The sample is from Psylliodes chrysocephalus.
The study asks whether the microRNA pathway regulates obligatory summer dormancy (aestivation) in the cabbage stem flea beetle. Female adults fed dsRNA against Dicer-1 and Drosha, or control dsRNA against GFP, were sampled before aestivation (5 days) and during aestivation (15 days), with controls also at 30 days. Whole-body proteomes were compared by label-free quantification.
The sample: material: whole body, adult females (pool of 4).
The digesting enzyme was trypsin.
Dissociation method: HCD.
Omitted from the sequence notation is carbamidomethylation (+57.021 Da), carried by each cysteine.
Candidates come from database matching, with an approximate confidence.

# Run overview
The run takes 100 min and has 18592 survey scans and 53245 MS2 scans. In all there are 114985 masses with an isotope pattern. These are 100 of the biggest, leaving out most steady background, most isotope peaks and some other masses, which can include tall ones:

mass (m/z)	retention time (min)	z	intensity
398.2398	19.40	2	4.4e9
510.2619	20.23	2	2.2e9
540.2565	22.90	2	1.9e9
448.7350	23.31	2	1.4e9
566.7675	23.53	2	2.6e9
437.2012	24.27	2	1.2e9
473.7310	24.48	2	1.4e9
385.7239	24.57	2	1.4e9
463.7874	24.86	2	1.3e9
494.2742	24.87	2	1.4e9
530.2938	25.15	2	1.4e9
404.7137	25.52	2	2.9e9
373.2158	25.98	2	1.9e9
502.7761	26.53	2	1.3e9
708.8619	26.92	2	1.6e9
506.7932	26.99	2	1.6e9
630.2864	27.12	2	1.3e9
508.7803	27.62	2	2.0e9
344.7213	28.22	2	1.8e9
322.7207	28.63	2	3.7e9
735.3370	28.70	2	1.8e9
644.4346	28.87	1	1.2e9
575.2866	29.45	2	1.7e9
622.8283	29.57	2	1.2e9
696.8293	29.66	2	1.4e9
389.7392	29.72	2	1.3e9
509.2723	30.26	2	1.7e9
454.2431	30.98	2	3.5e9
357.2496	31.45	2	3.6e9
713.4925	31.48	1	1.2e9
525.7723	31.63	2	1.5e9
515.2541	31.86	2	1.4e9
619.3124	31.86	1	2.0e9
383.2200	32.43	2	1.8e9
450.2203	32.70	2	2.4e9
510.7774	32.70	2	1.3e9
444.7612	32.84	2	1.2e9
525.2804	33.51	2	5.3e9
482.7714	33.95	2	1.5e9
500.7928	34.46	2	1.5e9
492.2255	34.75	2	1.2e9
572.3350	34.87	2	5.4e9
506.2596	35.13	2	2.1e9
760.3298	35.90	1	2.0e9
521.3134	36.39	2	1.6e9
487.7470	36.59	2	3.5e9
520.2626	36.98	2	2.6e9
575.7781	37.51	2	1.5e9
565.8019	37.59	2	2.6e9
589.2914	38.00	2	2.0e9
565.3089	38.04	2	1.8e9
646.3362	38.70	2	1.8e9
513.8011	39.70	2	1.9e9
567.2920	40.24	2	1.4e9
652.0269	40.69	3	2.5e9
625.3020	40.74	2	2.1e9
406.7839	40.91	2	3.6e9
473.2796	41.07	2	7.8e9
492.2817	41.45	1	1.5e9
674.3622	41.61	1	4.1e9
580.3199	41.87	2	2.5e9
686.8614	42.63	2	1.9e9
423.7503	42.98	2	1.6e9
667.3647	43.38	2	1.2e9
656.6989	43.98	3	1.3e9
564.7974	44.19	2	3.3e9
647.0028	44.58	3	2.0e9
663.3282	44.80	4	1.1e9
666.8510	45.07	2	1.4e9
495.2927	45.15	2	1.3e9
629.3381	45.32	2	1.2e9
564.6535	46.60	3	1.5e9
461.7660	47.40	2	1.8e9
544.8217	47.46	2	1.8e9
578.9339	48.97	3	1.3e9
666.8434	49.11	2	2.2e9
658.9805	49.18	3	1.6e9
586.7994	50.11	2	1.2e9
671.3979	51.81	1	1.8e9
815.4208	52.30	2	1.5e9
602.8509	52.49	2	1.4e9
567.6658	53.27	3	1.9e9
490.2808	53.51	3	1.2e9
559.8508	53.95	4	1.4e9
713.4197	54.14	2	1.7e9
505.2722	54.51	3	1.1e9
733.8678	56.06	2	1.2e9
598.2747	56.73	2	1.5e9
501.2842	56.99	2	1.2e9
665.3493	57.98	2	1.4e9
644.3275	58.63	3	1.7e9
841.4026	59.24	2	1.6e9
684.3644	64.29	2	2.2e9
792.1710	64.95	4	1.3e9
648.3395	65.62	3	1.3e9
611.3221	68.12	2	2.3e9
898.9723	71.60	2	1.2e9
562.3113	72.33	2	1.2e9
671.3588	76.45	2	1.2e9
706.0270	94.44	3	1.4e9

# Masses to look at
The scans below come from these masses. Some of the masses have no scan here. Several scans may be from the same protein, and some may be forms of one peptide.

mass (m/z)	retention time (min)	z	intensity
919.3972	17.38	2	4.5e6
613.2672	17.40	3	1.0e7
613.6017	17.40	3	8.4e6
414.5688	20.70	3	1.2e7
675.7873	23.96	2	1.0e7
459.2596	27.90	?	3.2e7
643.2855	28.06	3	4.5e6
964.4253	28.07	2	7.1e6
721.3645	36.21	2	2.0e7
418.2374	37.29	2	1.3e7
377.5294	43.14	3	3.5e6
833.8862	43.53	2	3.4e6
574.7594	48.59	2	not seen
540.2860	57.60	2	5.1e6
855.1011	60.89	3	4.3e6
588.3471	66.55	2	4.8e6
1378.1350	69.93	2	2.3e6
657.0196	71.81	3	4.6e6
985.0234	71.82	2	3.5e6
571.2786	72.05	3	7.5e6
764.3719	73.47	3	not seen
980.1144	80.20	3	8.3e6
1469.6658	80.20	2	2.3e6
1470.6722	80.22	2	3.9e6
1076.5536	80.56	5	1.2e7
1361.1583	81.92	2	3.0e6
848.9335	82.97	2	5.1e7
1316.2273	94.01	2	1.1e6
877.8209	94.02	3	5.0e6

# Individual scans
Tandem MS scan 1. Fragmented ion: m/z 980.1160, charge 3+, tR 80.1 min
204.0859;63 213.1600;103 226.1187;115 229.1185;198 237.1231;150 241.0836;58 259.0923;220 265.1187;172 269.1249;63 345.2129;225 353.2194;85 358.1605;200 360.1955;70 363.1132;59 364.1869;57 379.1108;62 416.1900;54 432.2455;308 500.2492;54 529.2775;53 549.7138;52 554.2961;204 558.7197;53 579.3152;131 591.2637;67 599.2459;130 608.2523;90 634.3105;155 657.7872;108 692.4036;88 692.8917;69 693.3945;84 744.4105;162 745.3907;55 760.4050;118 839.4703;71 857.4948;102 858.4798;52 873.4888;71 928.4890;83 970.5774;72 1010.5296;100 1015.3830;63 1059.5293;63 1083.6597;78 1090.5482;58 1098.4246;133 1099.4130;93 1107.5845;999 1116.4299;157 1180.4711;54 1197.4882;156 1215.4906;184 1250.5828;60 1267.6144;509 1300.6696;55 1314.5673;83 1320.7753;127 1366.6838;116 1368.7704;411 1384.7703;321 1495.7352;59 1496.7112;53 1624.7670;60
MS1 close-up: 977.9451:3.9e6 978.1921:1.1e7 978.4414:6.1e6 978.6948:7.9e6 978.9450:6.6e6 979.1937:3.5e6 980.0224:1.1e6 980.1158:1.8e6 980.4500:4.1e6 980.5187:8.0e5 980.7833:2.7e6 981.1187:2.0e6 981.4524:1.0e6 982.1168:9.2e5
Annotated peaks: 345.21 -> y3 +PTK | 432.25 -> y4 +S | 579.32 -> y5 +F | 692.40 -> y6 +L | 839.47 -> y7 +F | 1010.53 -> y9 +GN | 1107.58 -> y10 +P | 554.30 -> y10^2 | 1267.61 -> y11 +C | 634.31 -> y11^2 | 1366.68 -> y12 +V | 1495.74 -> y13 +E | 1624.77 -> y14 +E | 265.12 -> b2 +TY | 364.19 -> b3 +V | 1015.38 -> b8 | 1116.43 -> b9 +T | 1215.49 -> b10 +V | 1314.57 -> b11 +V | 1090.55 -> y10-NH3 | 1250.58 -> y11-NH3 | 1098.42 -> b9-H2O | 1099.41 -> b9-NH3 | 1197.49 -> b10-H2O | 237.12 -> a2 | 229.12 -> internal-VE | 241.08 -> internal-EE-H2O | 259.09 -> internal-EE | 269.12 -> internal-PGN | 358.16 -> internal-VEE | 416.19 -> internal-PGNF | 529.28 -> internal-PGNFL
Leading candidate: TYVNCFDDTVVEEVCPGNFLFSPTK
Confidence in the match: confident
Source protein: Chitin-binding type-2 domain-containing protein (PSYICH_LOCUS13953, A0A9P0GF50)

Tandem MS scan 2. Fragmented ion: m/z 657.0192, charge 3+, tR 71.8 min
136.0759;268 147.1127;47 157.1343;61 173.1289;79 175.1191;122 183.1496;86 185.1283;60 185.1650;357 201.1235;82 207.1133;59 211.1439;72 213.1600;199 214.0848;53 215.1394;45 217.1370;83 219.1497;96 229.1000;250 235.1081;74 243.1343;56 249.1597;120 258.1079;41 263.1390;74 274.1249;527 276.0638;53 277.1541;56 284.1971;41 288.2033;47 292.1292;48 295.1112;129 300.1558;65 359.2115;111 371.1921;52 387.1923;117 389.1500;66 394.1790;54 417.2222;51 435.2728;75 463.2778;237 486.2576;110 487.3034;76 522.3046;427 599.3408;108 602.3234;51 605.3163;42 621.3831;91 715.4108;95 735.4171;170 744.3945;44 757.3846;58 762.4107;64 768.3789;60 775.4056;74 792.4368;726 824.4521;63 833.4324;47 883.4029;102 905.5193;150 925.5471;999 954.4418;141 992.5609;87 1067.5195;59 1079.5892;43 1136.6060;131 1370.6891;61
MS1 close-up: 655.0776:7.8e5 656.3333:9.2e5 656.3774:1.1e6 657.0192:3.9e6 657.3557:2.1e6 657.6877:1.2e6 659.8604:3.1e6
Annotated peaks: 175.12 -> y1 +R | 288.20 -> y2 +L | 435.27 -> y3 +F | 522.30 -> y4 +S | 735.42 -> y6 +NV | 792.44 -> y7 +G | 905.52 -> y8 +L | 992.56 -> y9 +S | 1079.59 -> y10 +S | 1136.61 -> y11 +G | 213.16 -> b2 +VL | 486.26 -> b5 +SDA | 599.34 -> b6 +I | 762.41 -> b7 +Y | 833.43 -> b8 +A | 775.41 -> y7-NH3 | 744.39 -> b7-H2O | 185.17 -> a2 | 157.13 -> internal-AI-CO | 173.13 -> internal-LS-CO | 185.13 -> internal-AI | 201.12 -> internal-LS | 207.11 -> internal-YA-CO | 235.11 -> internal-YA | 249.16 -> internal-IY-CO | 277.15 -> internal-IY | 292.13 -> internal-YAG | 300.16 -> internal-DAI | 136.08 -> imm. Y
Leading candidate: VLSDAIYAGSSLGNVSFLR
Confidence in the match: confident
Source protein: Ubiquinone biosynthesis monooxygenase COQ6, mitochondrial (coq6, A0A9P0D5J3)
Likely co-fragmented peptide: AAMIPLLDLAQR (2+), giving 274.12 -> b3 | 602.32 -> y5 | 715.41 -> y6 | 925.55 -> y8

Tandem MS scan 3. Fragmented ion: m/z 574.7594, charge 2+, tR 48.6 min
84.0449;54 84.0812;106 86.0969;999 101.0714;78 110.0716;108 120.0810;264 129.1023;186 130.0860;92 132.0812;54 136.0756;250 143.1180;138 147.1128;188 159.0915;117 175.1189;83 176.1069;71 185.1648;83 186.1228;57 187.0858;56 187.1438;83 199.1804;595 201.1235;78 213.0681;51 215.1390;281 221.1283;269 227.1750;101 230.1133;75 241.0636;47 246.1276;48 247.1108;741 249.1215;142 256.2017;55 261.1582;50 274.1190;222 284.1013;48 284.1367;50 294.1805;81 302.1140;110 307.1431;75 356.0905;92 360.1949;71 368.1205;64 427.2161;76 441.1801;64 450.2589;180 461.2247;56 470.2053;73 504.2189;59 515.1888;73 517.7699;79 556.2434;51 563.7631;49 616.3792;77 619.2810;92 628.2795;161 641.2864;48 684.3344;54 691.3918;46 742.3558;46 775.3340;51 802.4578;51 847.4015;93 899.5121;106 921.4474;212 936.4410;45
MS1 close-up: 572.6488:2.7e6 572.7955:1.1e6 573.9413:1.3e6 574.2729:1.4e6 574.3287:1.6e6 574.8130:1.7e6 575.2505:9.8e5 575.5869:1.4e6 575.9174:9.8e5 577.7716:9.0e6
Annotated peaks: 147.11 -> y1 +K | 307.14 -> y2 +C | 470.21 -> y3 +Y | 684.33 -> y5 +TI | 847.40 -> y6 +Y | 302.11 -> b2 +DW | 129.10 -> y1-H2O | 130.09 -> y1-NH3 | 284.10 -> b2-H2O | 274.12 -> a2 | 84.08 -> imm. K-NH3 | 86.10 -> imm. L/I | 136.08 -> imm. Y | 159.09 -> imm. W
Leading candidate: DWYTIYCK
Confidence in the match: confident
Source protein: RNA transcription, translation and transport factor protein (PSYICH_LOCUS14721, A0A9P0D995)

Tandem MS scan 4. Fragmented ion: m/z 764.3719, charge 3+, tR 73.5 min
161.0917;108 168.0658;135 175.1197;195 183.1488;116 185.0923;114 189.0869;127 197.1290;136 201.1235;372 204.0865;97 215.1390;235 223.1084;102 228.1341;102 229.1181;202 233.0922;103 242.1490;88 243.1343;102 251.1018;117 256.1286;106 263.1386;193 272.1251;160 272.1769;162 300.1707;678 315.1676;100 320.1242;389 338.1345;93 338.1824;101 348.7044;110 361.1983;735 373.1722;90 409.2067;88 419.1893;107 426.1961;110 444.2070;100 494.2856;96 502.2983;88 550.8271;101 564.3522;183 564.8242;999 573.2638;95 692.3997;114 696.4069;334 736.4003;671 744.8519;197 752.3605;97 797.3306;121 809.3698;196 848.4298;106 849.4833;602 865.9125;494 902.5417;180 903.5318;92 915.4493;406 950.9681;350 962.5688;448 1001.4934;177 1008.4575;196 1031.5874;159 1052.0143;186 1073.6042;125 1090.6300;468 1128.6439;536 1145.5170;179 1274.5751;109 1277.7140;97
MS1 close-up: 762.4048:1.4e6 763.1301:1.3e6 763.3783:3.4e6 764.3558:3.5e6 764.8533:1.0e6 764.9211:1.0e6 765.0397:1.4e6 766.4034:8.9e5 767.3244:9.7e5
Annotated peaks: 175.12 -> y1 +R | 848.43 -> y7 | 1008.46 -> y8 +C | 1145.52 -> y9 +H | 573.26 -> y9^2 | 1274.58 -> y10 +E | 744.85 -> y12^2 +TL | 809.37 -> y13^2 +E | 865.91 -> y14^2 +I | 915.45 -> y15^2 +V | 950.97 -> y16^2 +A | 1001.49 -> y17^2 +T | 1052.01 -> y18^2 +T | 189.09 -> b2 +ST | 272.13 -> b3-H2O | 373.17 -> b4-H2O | 444.21 -> b5-H2O | 161.09 -> a2
Leading candidate: STTTAVIETLEHCAELMTQR
Confidence in the match: confident
Source protein: Ceramide transfer protein (PSYICH_LOCUS15446, A0A9P0DER6)

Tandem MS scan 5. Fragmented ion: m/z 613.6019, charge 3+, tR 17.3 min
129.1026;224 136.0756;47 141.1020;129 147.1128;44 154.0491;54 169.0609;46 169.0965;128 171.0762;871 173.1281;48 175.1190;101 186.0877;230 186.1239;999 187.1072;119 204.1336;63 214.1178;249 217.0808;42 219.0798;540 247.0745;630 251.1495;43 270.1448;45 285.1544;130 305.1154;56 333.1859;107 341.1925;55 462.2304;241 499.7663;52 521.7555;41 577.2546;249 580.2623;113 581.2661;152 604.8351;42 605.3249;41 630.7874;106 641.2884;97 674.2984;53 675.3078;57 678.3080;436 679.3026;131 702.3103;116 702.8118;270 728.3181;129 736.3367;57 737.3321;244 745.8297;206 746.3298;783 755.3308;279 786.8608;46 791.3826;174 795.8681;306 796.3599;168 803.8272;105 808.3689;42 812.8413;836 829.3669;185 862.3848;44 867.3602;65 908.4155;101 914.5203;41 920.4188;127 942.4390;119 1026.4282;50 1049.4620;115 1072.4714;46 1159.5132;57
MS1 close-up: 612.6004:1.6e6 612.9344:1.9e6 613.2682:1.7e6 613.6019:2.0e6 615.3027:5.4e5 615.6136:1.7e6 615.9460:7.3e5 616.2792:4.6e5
Annotated peaks: 175.12 -> y1 +R | 333.19 -> y3 +AS | 462.23 -> y4 +E | 577.25 -> y5 +D | 678.31 -> y6 +T | 791.38 -> y7 +I | 920.42 -> y8 +E | 1049.46 -> y9 +E | 675.31 -> y12^2 +GDK | 755.33 -> y13^2 +C | 812.84 -> y14^2 +D | 862.38 -> y15^2 +V | 214.12 -> b2 +NV | 746.33 -> y13-H2O^2 | 803.83 -> y14-H2O^2 | 186.12 -> a2 | 217.08 -> internal-TD
Leading candidate: NVDCGDKEEITDEASR picked at isotope +1
Confidence in the match: confident
Source protein: Chitin-binding type-2 domain-containing protein (PSYICH_LOCUS13953, A0A9P0GF50)

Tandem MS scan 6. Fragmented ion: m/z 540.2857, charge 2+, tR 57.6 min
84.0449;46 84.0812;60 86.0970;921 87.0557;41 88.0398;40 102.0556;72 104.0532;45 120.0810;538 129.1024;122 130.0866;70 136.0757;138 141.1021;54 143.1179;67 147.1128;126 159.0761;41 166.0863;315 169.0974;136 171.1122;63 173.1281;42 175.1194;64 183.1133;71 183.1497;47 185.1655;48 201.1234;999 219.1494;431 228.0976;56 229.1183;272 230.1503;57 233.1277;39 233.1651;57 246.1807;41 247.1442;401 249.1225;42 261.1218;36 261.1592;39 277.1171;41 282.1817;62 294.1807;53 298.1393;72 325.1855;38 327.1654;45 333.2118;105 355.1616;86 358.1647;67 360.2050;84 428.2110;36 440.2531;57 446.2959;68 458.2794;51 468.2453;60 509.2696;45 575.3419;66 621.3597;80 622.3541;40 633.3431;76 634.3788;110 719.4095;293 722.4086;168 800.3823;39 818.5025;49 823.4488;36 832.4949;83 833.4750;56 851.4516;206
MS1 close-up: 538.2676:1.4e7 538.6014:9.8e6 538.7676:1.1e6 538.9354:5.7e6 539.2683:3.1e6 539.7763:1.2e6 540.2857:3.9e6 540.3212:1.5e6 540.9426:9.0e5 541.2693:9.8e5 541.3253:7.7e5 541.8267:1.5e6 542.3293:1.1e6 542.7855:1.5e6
Annotated peaks: 147.11 -> y1 +K | 246.18 -> y2 +V | 333.21 -> y3 +S | 446.30 -> y4 +L | 575.34 -> y5 +E | 722.41 -> y6 +F | 851.45 -> y7 +E | 229.12 -> b2 +DL | 358.16 -> b3 +E | 129.10 -> y1-H2O | 130.09 -> y1-NH3 | 88.04 -> a1 | 201.12 -> a2 | 249.12 -> internal-EF-CO | 277.12 -> internal-EF | 84.04 -> imm. E-H2O | 84.08 -> imm. K-NH3 | 86.10 -> imm. L/I | 102.06 -> imm. E | 120.08 -> imm. F
Leading candidate: DLEFELSVK
Confidence in the match: confident
Source protein: Large ribosomal subunit protein mL46 (PSYICH_LOCUS13626, A0A9P0D7I6)
Likely co-fragmented peptide: FVIPINTFK (2+), giving 247.14 -> b2 | 294.18 -> y2 | 509.27 -> y4 | 622.35 -> y5 | 719.41 -> y6 | 832.49 -> y7

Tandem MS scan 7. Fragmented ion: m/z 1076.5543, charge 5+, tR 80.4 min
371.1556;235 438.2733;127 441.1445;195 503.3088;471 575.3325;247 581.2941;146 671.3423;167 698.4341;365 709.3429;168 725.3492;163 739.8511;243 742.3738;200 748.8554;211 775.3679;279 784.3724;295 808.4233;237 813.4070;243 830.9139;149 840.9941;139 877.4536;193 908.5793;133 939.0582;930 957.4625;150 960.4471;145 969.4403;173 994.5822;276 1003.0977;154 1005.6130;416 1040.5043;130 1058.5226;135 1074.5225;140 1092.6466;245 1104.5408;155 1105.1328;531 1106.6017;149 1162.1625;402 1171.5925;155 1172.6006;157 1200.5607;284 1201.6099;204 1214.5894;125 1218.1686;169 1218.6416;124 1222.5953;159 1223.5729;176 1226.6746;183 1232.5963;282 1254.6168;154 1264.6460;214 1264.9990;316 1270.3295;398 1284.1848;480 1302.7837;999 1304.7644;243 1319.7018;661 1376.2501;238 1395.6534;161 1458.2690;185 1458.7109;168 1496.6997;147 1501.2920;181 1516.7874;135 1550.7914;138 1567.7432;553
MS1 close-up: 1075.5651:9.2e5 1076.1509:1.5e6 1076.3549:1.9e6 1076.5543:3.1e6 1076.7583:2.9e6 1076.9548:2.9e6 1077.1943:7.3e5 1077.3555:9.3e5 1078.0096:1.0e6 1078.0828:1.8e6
Annotated peaks: none made
Leading candidate: unknown

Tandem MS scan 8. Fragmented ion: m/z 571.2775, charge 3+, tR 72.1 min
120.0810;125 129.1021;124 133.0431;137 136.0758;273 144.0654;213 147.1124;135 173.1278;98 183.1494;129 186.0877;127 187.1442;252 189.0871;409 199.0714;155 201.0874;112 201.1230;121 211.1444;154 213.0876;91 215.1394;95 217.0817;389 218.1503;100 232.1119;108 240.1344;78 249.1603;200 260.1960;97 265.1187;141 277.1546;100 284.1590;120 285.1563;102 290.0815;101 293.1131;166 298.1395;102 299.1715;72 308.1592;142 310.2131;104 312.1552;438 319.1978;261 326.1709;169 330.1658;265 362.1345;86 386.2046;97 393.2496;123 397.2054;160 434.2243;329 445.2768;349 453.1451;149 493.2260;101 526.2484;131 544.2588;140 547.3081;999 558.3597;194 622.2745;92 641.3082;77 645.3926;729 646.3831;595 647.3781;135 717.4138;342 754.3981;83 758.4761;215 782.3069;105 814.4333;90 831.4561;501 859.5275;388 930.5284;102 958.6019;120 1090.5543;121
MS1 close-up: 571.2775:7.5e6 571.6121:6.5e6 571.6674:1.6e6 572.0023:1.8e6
Annotated peaks: 147.11 -> y1 +K | 218.15 -> y2 +A | 319.20 -> y3 +T | 434.22 -> y4 +D | 547.31 -> y5 +L | 646.38 -> y6 +V | 717.41 -> y7 +A | 831.46 -> y8 +N | 930.53 -> y9 +V | 1090.55 -> y10 +C | 217.08 -> b2 +DT | 330.17 -> b3 +L | 493.23 -> b4 +Y | 622.27 -> b5 +E | 782.31 -> b6 +C | 129.10 -> y1-H2O | 201.12 -> y2-NH3 | 814.43 -> y8-NH3 | 199.07 -> b2-H2O | 312.16 -> b3-H2O | 189.09 -> a2 | 186.09 -> internal-NA | 187.14 -> internal-TL-CO | 215.14 -> internal-TL | 249.16 -> internal-LY-CO | 265.12 -> internal-YE-CO | 277.15 -> internal-LY | 285.16 -> internal-VNA | 290.08 -> internal-EC | 293.11 -> internal-YE | 453.15 -> internal-YEC | 133.04 -> imm. C(cam) | 136.08 -> imm. Y
Leading candidate: DTLYECVNAVLDTAK
Confidence in the match: confident
Source protein: Large ribosomal subunit protein uL1 (PSYICH_LOCUS5206, A0A9P0GC22)

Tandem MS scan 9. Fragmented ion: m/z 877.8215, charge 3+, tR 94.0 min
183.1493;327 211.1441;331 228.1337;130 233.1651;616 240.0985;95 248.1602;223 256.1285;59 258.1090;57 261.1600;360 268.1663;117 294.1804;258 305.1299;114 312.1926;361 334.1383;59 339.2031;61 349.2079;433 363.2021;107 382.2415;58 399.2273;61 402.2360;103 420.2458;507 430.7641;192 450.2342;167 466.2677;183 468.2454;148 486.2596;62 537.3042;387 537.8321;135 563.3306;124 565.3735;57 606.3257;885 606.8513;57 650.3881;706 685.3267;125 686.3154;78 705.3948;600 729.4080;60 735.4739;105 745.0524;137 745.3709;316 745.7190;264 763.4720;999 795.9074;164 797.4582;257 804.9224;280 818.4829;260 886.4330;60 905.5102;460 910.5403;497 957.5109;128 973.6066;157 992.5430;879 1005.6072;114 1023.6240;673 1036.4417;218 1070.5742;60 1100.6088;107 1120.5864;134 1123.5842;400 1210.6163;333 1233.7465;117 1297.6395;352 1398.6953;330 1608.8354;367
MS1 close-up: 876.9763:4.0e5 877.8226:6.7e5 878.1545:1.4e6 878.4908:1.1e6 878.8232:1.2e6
Annotated peaks: 248.16 -> y2 +TK | 349.21 -> y3 +T | 420.25 -> y4 +A | 606.33 -> y5 +W | 705.39 -> y6 +V | 818.48 -> y7 +L | 905.51 -> y8 +S | 992.54 -> y9 +S | 1123.58 -> y10 +M | 1210.62 -> y11 +S | 1297.64 -> y12 +S | 1398.70 -> y13 +T | 1608.84 -> y15 +PL | 804.92 -> y15^2 | 261.16 -> b2 +FL | 797.46 -> b8 | 910.54 -> b9 +L | 1023.62 -> b10 +L | 402.24 -> y4-H2O | 795.91 -> y15-H2O^2 | 1005.61 -> b10-H2O | 233.17 -> a2 | 183.15 -> internal-LP-CO | 211.14 -> internal-LP | 256.13 -> internal-PTG | 268.17 -> internal-GPL | 294.18 -> internal-LPT-H2O | 312.19 -> internal-LPT | 339.20 -> internal-GPLA | 399.23 -> internal-PLTS | 466.27 -> internal-PTGPL | 486.26 -> internal-PLTSS | 537.30 -> internal-PTGPLA
Leading candidate: FLPTGPLALLPLTSSMSSLVWATTK
Confidence in the match: confident
Source protein: Ubiquinone biosynthesis monooxygenase COQ6, mitochondrial (coq6, A0A9P0D5J3)

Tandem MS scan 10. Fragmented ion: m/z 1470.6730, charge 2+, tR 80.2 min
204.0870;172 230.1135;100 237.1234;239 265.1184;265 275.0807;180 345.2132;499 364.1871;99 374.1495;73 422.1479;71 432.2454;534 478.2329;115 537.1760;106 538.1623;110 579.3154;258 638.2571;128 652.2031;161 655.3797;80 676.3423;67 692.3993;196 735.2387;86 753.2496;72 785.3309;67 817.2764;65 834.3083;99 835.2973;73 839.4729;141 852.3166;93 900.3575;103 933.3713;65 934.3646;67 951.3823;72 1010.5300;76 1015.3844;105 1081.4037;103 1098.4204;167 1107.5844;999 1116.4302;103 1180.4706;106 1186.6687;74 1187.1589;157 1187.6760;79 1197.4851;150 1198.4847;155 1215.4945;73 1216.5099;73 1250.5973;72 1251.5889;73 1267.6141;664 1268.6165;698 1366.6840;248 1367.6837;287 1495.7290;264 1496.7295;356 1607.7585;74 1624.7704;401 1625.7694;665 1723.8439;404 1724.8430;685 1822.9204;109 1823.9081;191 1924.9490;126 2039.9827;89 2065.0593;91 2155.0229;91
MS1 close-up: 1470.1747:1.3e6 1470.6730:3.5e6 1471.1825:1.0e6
Annotated peaks: 345.21 -> y3 +PTK | 432.25 -> y4 +S | 579.32 -> y5 +F | 692.40 -> y6 +L | 839.47 -> y7 +F | 1010.53 -> y9 +GN | 1107.58 -> y10 +P | 1267.61 -> y11 +C | 1366.68 -> y12 +V | 1495.73 -> y13 +E | 1624.77 -> y14 +E | 1723.84 -> y15 +V | 1822.92 -> y16 +V | 265.12 -> b2 +TY | 364.19 -> b3 +V | 478.23 -> b4 +N | 638.26 -> b5 +C | 785.33 -> b6 +F | 900.36 -> b7 +D | 1015.38 -> b8 +D | 1116.43 -> b9 +T | 1215.49 -> b10 +V | 1250.60 -> y11-NH3 | 1098.42 -> b9-H2O | 1197.49 -> b10-H2O | 1198.48 -> b10-NH3 | 237.12 -> a2 | 275.08 -> internal-NC | 374.15 -> internal-VNC | 422.15 -> internal-NCF | 537.18 -> internal-NCFD | 538.16 -> internal-CFDD | 676.34 -> internal-PGNFLF | 1268.62 -> y11 iso1 | 1367.68 -> y12 iso1 | 1496.73 -> y13 iso1 | 1625.77 -> y14 iso1 | 1724.84 -> y15 iso1
Leading candidate: TYVNCFDDTVVEEVCPGNFLFSPTK picked at isotope +2
Confidence in the match: confident
Source protein: Chitin-binding type-2 domain-containing protein (PSYICH_LOCUS13953, A0A9P0GF50)

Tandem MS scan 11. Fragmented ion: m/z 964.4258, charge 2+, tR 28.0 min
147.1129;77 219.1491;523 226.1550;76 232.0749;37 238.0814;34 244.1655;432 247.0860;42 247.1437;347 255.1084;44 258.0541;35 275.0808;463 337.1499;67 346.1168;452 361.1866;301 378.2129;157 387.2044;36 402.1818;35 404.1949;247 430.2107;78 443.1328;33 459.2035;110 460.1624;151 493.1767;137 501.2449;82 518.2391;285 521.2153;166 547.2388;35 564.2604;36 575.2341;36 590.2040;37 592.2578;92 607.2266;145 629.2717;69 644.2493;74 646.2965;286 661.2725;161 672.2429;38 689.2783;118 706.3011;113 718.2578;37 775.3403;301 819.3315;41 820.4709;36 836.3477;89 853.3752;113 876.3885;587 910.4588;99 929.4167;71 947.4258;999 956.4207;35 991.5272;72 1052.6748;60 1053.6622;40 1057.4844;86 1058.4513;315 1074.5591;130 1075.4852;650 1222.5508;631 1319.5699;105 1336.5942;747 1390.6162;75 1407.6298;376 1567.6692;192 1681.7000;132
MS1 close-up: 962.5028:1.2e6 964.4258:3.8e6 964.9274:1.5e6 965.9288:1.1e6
Annotated peaks: 147.11 -> y1 +K | 244.17 -> y2 +P | 404.19 -> y3 +C | 518.24 -> y4 +N | 646.30 -> y5 +Q | 775.34 -> y6 +E | 876.39 -> y7 +T | 947.43 -> y8 +A | 1075.49 -> y9 +Q | 1222.55 -> y10 +F | 1336.59 -> y11 +N | 1407.63 -> y12 +A | 1567.67 -> y13 +C | 1681.70 -> y14 +N | 247.14 -> b2 +FV | 361.19 -> b3 +N | 521.22 -> b4 +C | 592.26 -> b5 +A | 706.30 -> b6 +N | 226.16 -> y2-H2O | 629.27 -> y5-NH3 | 929.42 -> y8-H2O | 1058.45 -> y9-NH3 | 1319.57 -> y11-NH3 | 1390.62 -> y12-NH3 | 575.23 -> b5-NH3 | 219.15 -> a2 | 564.26 -> a5 | 232.07 -> internal-CA | 247.09 -> internal-NC-CO | 275.08 -> internal-NC | 346.12 -> internal-NCA | 460.16 -> internal-NCAN
Leading candidate: FVNCANFQATEQNCPK
Confidence in the match: confident
Source protein: Chitin-binding type-2 domain-containing protein (PSYICH_LOCUS13953, A0A9P0GF50)

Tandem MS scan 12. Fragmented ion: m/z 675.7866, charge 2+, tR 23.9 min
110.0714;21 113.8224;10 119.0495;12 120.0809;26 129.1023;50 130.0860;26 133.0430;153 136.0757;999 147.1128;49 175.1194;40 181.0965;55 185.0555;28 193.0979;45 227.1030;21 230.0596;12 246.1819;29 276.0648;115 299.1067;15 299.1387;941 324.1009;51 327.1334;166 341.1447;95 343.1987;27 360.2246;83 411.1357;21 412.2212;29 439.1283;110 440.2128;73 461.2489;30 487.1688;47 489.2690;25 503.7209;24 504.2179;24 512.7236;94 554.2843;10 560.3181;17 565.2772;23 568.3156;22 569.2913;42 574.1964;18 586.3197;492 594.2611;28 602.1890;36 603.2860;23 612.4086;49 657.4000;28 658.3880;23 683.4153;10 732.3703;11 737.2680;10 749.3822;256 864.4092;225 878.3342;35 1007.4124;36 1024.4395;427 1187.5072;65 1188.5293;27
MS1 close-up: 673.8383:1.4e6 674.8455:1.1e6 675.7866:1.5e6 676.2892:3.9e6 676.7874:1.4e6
Annotated peaks: 147.11 -> y1 +K | 246.18 -> y2 +V | 360.22 -> y3 +N | 489.27 -> y4 +E | 586.32 -> y5 +P | 749.38 -> y6 +Y | 864.41 -> y7 +D | 1024.44 -> y8 +C | 512.72 -> y8^2 | 1187.51 -> y9 +Y | 594.26 -> y9^2 | 327.13 -> b2 +YY | 487.17 -> b3 +C | 602.19 -> b4 +D | 129.10 -> y1-H2O | 130.09 -> y1-NH3 | 343.20 -> y3-NH3 | 568.32 -> y5-H2O | 569.29 -> y5-NH3 | 1007.41 -> y8-NH3 | 503.72 -> y8-H2O^2 | 299.14 -> a2 | 574.20 -> a4 | 227.10 -> internal-PE | 276.06 -> internal-CD | 324.10 -> internal-YC | 341.14 -> internal-PEN | 439.13 -> internal-YCD | 440.21 -> internal-PENV | 133.04 -> imm. C(cam) | 136.08 -> imm. Y | 504.22 -> y8-H2O^2 iso1
Leading candidate: YYCDYPENVK
Confidence in the match: confident
Source protein: Chitin-binding type-2 domain-containing protein (PSYICH_LOCUS13953, A0A9P0GF50)

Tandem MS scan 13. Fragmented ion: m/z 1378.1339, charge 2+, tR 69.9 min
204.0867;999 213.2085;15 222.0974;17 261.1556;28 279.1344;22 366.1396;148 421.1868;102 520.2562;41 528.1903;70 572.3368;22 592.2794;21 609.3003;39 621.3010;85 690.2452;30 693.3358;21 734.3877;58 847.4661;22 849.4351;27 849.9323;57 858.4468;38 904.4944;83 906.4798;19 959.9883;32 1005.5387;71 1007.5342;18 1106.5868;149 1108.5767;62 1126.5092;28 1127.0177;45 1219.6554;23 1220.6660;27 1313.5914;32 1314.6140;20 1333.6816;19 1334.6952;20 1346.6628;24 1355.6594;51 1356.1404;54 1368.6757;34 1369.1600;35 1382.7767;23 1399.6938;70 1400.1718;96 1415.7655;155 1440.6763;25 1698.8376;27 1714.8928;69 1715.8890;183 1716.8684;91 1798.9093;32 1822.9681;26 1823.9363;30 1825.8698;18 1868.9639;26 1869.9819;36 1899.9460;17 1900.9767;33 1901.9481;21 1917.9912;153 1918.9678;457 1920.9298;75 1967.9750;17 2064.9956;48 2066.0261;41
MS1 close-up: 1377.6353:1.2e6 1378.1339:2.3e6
Annotated peaks: none made
Leading candidate: not identified

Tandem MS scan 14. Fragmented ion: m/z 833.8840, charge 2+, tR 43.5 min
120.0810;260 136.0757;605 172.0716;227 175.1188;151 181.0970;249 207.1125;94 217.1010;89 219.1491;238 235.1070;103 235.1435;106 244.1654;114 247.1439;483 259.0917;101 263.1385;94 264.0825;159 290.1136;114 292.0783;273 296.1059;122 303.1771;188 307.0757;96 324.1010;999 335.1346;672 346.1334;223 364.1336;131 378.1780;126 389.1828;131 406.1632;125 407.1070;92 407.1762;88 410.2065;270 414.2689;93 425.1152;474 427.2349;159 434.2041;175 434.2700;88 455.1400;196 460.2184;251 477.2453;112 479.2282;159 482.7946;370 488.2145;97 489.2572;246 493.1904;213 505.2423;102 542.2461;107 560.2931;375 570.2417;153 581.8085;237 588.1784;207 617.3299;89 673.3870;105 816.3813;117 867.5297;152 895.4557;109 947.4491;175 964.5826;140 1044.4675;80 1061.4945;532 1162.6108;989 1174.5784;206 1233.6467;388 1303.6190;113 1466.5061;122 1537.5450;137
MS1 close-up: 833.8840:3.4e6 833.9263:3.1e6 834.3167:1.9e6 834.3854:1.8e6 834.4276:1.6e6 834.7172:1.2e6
Annotated peaks: 175.12 -> y1 +R | 303.18 -> y2 +Q | 489.26 -> y3 +W | 560.29 -> y4 +A | 947.45 -> y7 +NCI | 1061.49 -> y8 +N | 1174.58 -> y9 +I | 1303.62 -> y10 +E | 235.11 -> b2 +FS | 493.19 -> b4 +EE | 816.38 -> y6-NH3 | 1044.47 -> y8-NH3 | 207.11 -> a2 | 120.08 -> imm. F
Leading candidate: FSEEINNCIAWQR
Confidence in the match: confident
Source protein: Ubiquinone biosynthesis monooxygenase COQ6, mitochondrial (coq6, A0A9P0D5J3)

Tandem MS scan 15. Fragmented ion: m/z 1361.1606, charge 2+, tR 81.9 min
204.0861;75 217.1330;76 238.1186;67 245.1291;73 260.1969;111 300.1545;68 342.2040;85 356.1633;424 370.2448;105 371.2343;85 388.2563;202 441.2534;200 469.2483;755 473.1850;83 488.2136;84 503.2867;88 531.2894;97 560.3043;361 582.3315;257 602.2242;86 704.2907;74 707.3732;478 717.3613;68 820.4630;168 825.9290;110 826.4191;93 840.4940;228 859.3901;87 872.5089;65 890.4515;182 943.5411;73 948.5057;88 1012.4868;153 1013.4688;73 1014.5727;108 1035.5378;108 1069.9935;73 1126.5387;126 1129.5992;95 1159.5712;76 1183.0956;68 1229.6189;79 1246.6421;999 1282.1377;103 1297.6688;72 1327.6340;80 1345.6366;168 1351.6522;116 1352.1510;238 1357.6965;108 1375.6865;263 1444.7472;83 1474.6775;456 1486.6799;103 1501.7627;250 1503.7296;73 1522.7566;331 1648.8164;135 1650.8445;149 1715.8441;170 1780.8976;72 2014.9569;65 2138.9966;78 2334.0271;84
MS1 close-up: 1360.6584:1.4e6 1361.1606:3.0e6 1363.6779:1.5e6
Annotated peaks: 531.29 -> y5 | 840.49 -> y8 +PVL | 1297.67 -> y12 | 1444.75 -> y13 +F | 1501.76 -> y14 +G | 1159.57 -> y21^2 | 238.12 -> b3-H2O | 1351.65 -> p-H2O^2 | 1352.15 -> p-NH3^2
Leading candidate: GTPFPFQDTDLGFDLNDPVLNQAAK picked at isotope +1
Confidence in the match: probable
Source protein: RNA transcription, translation and transport factor protein (PSYICH_LOCUS14721, A0A9P0D995)

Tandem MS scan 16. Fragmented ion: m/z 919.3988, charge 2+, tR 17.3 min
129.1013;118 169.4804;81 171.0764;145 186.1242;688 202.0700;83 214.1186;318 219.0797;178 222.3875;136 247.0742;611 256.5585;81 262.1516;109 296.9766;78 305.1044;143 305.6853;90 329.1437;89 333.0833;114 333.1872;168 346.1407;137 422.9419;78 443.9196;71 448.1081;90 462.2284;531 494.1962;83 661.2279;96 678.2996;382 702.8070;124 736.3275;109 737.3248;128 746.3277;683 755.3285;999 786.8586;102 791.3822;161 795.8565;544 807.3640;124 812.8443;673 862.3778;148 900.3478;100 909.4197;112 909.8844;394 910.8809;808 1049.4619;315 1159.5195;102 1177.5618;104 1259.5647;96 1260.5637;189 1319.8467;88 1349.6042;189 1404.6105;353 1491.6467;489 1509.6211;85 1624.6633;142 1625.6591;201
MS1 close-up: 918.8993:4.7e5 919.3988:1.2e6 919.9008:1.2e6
Annotated peaks: 262.15 -> y2 +SR | 333.19 -> y3 +A | 462.23 -> y4 +E | 678.30 -> y6 +TD | 791.38 -> y7 +I | 1049.46 -> y9 +EE | 1177.56 -> y10 +K | 1349.60 -> y12 +GD | 1509.62 -> y13 +C | 755.33 -> y13^2 | 1624.66 -> y14 +D | 812.84 -> y14^2 | 862.38 -> y15^2 +V | 214.12 -> b2 +NV | 329.14 -> b3 +D | 661.23 -> b6 +CGD | 1491.65 -> y13-H2O | 746.33 -> y13-H2O^2 | 900.35 -> b8-H2O | 186.12 -> a2 | 910.88 -> p-NH3^2 | 333.08 -> internal-DCG | 448.11 -> internal-DCGD | 1625.66 -> y14 iso1
Leading candidate: NVDCGDKEEITDEASR
Confidence in the match: confident
Source protein: Chitin-binding type-2 domain-containing protein (PSYICH_LOCUS13953, A0A9P0GF50)

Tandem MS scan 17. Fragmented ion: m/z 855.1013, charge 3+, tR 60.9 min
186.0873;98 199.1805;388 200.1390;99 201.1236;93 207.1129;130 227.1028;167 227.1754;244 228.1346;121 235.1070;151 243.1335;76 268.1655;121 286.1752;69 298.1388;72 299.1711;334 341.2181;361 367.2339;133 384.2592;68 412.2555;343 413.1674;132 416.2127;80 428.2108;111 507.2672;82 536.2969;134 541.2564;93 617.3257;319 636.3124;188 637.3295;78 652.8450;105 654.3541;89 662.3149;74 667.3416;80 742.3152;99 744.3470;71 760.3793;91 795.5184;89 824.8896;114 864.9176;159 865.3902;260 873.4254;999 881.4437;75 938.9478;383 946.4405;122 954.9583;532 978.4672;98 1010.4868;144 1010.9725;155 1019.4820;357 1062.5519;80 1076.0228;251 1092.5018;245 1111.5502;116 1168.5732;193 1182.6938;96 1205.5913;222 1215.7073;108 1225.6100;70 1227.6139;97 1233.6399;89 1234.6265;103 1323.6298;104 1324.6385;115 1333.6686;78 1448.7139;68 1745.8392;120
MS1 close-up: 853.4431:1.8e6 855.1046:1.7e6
Annotated peaks: 507.27 -> y4 | 636.31 -> y5 +E | 865.39 -> y7 +ND | 978.47 -> y8 +L | 1092.50 -> y9 +N | 1205.59 -> y10 +L | 1333.67 -> y11 +K | 667.34 -> y11^2 | 1448.71 -> y12 +D | 760.38 -> y13^2 +A | 824.89 -> y14^2 +E | 1745.84 -> y15 +P | 873.43 -> y15^2 | 954.96 -> y16^2 +Y | 1019.48 -> y17^2 +E | 1076.02 -> y18^2 +L | 1111.55 -> y19^2 +A | 1168.57 -> y20^2 +N | 227.18 -> b2 +LL | 341.22 -> b3 +N | 412.26 -> b4 +A | 864.92 -> y15-NH3^2 | 946.44 -> y16-NH3^2 | 1010.49 -> y17-H2O^2 | 1010.97 -> y17-NH3^2 | 199.18 -> a2 | 384.26 -> a4 | 186.09 -> internal-NA | 200.14 -> internal-LN-CO | 227.10 -> internal-PE | 228.13 -> internal-LN | 243.13 -> internal-LE | 298.14 -> internal-PEA | 299.17 -> internal-LNA | 413.17 -> internal-PEAD | 428.21 -> internal-NALE
Leading candidate: LLNALEYPEADKLNLNDENAFR picked at isotope +1
Confidence in the match: confident
Source protein: RNA transcription, translation and transport factor protein (PSYICH_LOCUS14721, A0A9P0D995)

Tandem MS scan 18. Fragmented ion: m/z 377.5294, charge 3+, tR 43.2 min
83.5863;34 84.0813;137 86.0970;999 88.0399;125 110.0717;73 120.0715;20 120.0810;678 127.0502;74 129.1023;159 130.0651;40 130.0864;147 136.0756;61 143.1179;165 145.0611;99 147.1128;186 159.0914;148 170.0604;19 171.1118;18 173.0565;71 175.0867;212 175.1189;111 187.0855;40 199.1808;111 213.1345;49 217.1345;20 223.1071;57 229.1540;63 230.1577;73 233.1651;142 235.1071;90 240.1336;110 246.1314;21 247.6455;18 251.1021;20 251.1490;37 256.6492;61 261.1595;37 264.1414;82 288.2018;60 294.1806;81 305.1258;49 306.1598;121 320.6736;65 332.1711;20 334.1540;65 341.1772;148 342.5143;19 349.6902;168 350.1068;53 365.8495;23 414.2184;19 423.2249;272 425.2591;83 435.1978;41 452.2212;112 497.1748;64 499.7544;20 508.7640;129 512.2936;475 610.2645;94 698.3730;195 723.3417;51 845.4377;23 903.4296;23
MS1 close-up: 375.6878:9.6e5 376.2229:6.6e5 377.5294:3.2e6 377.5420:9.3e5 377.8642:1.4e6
Annotated peaks: 175.12 -> y1 +R | 288.20 -> y2 +I | 425.26 -> y3 +H | 213.13 -> y3^2 | 512.29 -> y4 +S | 256.65 -> y4^2 | 698.37 -> y5 +W | 349.69 -> y5^2 | 845.44 -> y6 +F | 423.22 -> y6^2 | 173.06 -> b2 +DG | 247.65 -> y4-H2O^2 | 341.18 -> y5-NH3^2 | 414.22 -> y6-H2O^2 | 88.04 -> a1 | 145.06 -> a2 | 143.12 -> internal-GL-CO | 171.11 -> internal-GL | 233.17 -> internal-LF-CO | 251.15 -> internal-HI | 261.16 -> internal-LF | 306.16 -> internal-FW-CO | 334.15 -> internal-FW | 86.10 -> imm. L/I | 110.07 -> imm. H | 120.08 -> imm. F | 159.09 -> imm. W
Leading candidate: DGLFWSHIR
Confidence in the match: confident
Source protein: Ceramide transfer protein (PSYICH_LOCUS15446, A0A9P0DER6)

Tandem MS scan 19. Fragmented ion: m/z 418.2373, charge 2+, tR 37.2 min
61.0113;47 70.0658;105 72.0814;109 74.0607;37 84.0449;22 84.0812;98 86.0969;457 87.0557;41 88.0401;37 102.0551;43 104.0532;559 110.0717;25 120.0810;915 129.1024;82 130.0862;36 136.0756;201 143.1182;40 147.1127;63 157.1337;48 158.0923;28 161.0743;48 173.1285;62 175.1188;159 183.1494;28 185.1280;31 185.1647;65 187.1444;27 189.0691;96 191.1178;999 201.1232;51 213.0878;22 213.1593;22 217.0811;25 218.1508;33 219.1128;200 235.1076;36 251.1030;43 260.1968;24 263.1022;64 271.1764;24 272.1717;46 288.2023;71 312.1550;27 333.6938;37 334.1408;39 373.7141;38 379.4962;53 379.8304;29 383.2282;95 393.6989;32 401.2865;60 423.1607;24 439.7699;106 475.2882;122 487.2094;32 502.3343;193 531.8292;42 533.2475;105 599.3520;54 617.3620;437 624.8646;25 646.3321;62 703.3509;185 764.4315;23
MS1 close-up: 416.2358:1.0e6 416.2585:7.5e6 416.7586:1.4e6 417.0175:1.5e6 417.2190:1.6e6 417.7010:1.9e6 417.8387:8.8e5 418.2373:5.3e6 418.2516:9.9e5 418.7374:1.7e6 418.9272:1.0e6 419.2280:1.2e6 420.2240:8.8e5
Annotated peaks: 175.12 -> y1 +R | 288.20 -> y2 +L | 401.29 -> y3 +L | 502.33 -> y4 +T | 617.36 -> y5 +D | 764.43 -> y6 +F | 219.11 -> b2 +AF | 334.14 -> b3 +D | 158.09 -> y1-NH3 | 271.18 -> y2-NH3 | 599.35 -> y5-H2O | 373.71 -> y6-H2O^2 | 191.12 -> a2 | 217.08 -> internal-DT | 235.11 -> internal-FD-CO | 263.10 -> internal-FD | 74.06 -> imm. T | 86.10 -> imm. L/I | 88.04 -> imm. D | 120.08 -> imm. F
Leading candidate: AFDTLLR
Confidence in the match: confident
Source protein: Ubiquinone biosynthesis monooxygenase COQ6, mitochondrial (coq6, A0A9P0D5J3)

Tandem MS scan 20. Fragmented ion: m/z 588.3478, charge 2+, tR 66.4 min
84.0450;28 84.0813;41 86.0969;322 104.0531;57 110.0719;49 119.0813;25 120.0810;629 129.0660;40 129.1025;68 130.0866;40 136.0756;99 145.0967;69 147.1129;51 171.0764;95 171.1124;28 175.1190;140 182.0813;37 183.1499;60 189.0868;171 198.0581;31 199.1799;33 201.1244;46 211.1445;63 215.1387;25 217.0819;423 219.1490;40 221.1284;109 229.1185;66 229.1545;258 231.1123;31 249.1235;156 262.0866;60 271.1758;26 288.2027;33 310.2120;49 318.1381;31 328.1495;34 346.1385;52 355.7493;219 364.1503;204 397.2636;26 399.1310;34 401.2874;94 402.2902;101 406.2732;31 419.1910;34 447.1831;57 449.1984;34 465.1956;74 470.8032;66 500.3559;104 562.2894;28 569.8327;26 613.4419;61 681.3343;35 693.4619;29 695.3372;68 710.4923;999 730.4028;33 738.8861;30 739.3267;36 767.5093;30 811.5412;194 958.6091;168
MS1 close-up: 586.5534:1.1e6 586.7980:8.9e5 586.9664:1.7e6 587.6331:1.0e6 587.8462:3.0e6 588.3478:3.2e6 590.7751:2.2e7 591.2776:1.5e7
Annotated peaks: 175.12 -> y1 +R | 288.20 -> y2 +L | 401.29 -> y3 +L | 500.36 -> y4 +V | 613.44 -> y5 +I | 710.49 -> y6 +P | 355.75 -> y6^2 | 811.54 -> y7 +T | 406.27 -> y7^2 | 958.61 -> y8 +F | 217.08 -> b2 +TD | 364.15 -> b3 +F | 465.20 -> b4 +T | 271.18 -> y2-NH3 | 693.46 -> y6-NH3 | 470.80 -> y8-H2O^2 | 346.14 -> b3-H2O | 447.18 -> b4-H2O | 189.09 -> a2 | 183.15 -> internal-PI-CO | 211.14 -> internal-PI | 221.13 -> internal-FT-CO | 231.11 -> internal-FT-H2O | 249.12 -> internal-FT | 310.21 -> internal-PIV | 86.10 -> imm. L/I | 120.08 -> imm. F
Leading candidate: TDFTPIVLLR picked at isotope +1
Confidence in the match: confident
Source protein: Ubiquinone biosynthesis monooxygenase COQ6, mitochondrial (coq6, A0A9P0D5J3)

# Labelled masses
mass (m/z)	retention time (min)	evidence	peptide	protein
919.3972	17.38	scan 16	NVDCGDKEEITDEASR	Chitin-binding type-2 domain-containing protein (A0A9P0GF50)
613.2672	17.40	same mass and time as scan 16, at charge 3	NVDCGDKEEITDEASR	Chitin-binding type-2 domain-containing protein (A0A9P0GF50)
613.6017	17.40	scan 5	NVDCGDKEEITDEASR picked at isotope +1	Chitin-binding type-2 domain-containing protein (A0A9P0GF50)
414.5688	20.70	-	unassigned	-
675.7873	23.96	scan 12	YYCDYPENVK	Chitin-binding type-2 domain-containing protein (A0A9P0GF50)
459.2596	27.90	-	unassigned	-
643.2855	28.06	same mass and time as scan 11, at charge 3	FVNCANFQATEQNCPK	Chitin-binding type-2 domain-containing protein (A0A9P0GF50)
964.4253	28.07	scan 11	FVNCANFQATEQNCPK	Chitin-binding type-2 domain-containing protein (A0A9P0GF50)
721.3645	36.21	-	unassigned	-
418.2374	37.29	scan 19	AFDTLLR	coq6
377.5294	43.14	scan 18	DGLFWSHIR	Ceramide transfer protein (A0A9P0DER6)
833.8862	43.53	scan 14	FSEEINNCIAWQR	coq6
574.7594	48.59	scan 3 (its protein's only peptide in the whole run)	DWYTIYCK	RNA transcription, translation and transport factor protein (A0A9P0D995) (rests on one peptide)
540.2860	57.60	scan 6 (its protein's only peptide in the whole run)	DLEFELSVK	Large ribosomal subunit protein mL46 (A0A9P0D7I6) (rests on one peptide)
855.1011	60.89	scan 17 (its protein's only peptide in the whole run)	LLNALEYPEADKLNLNDENAFR picked at isotope +1	RNA transcription, translation and transport factor protein (A0A9P0D995) (rests on one peptide)
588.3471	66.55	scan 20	TDFTPIVLLR picked at isotope +1	coq6
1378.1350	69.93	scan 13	unassigned	-
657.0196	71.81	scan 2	VLSDAIYAGSSLGNVSFLR	coq6
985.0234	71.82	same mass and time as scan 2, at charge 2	VLSDAIYAGSSLGNVSFLR	coq6
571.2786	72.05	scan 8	DTLYECVNAVLDTAK	Large ribosomal subunit protein uL1 (A0A9P0GC22)
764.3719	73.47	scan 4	STTTAVIETLEHCAELMTQR	Ceramide transfer protein (A0A9P0DER6)
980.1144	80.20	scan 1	TYVNCFDDTVVEEVCPGNFLFSPTK	Chitin-binding type-2 domain-containing protein (A0A9P0GF50)
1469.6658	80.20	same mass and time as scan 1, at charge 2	TYVNCFDDTVVEEVCPGNFLFSPTK	Chitin-binding type-2 domain-containing protein (A0A9P0GF50)
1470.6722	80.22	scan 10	TYVNCFDDTVVEEVCPGNFLFSPTK picked at isotope +2	Chitin-binding type-2 domain-containing protein (A0A9P0GF50)
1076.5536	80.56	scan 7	unassigned	-
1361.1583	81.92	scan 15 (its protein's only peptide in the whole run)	GTPFPFQDTDLGFDLNDPVLNQAAK picked at isotope +1	RNA transcription, translation and transport factor protein (A0A9P0D995) (rests on one peptide)
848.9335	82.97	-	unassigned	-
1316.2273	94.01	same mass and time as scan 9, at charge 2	FLPTGPLALLPLTSSMSSLVWATTK	coq6
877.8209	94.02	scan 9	FLPTGPLALLPLTSSMSSLVWATTK	coq6

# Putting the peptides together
- Scans 1, 5, 10, 11, 12 and 16: 4 peptides of Chitin-binding type-2 domain-containing protein (PSYICH_LOCUS13953, A0A9P0GF50). These scans cover residues 47-62, 78-93 and 112-146 of its 340 residues.
- Scans 2, 9, 14, 19 and 20: 5 peptides of Ubiquinone biosynthesis monooxygenase COQ6, mitochondrial (coq6, A0A9P0D5J3). These scans cover residues 235-272, 310-316, 387-405 and 431-440 of its 463 residues.
- Scans 3, 15 and 17: 3 peptides of RNA transcription, translation and transport factor protein (PSYICH_LOCUS14721, A0A9P0D995). These scans cover residues 5-26, 55-62 and 179-203 of its 245 residues.
- Scans 4 and 18: 2 peptides of Ceramide transfer protein (PSYICH_LOCUS15446, A0A9P0DER6). These scans cover residues 209-228 and 437-445 of its 558 residues.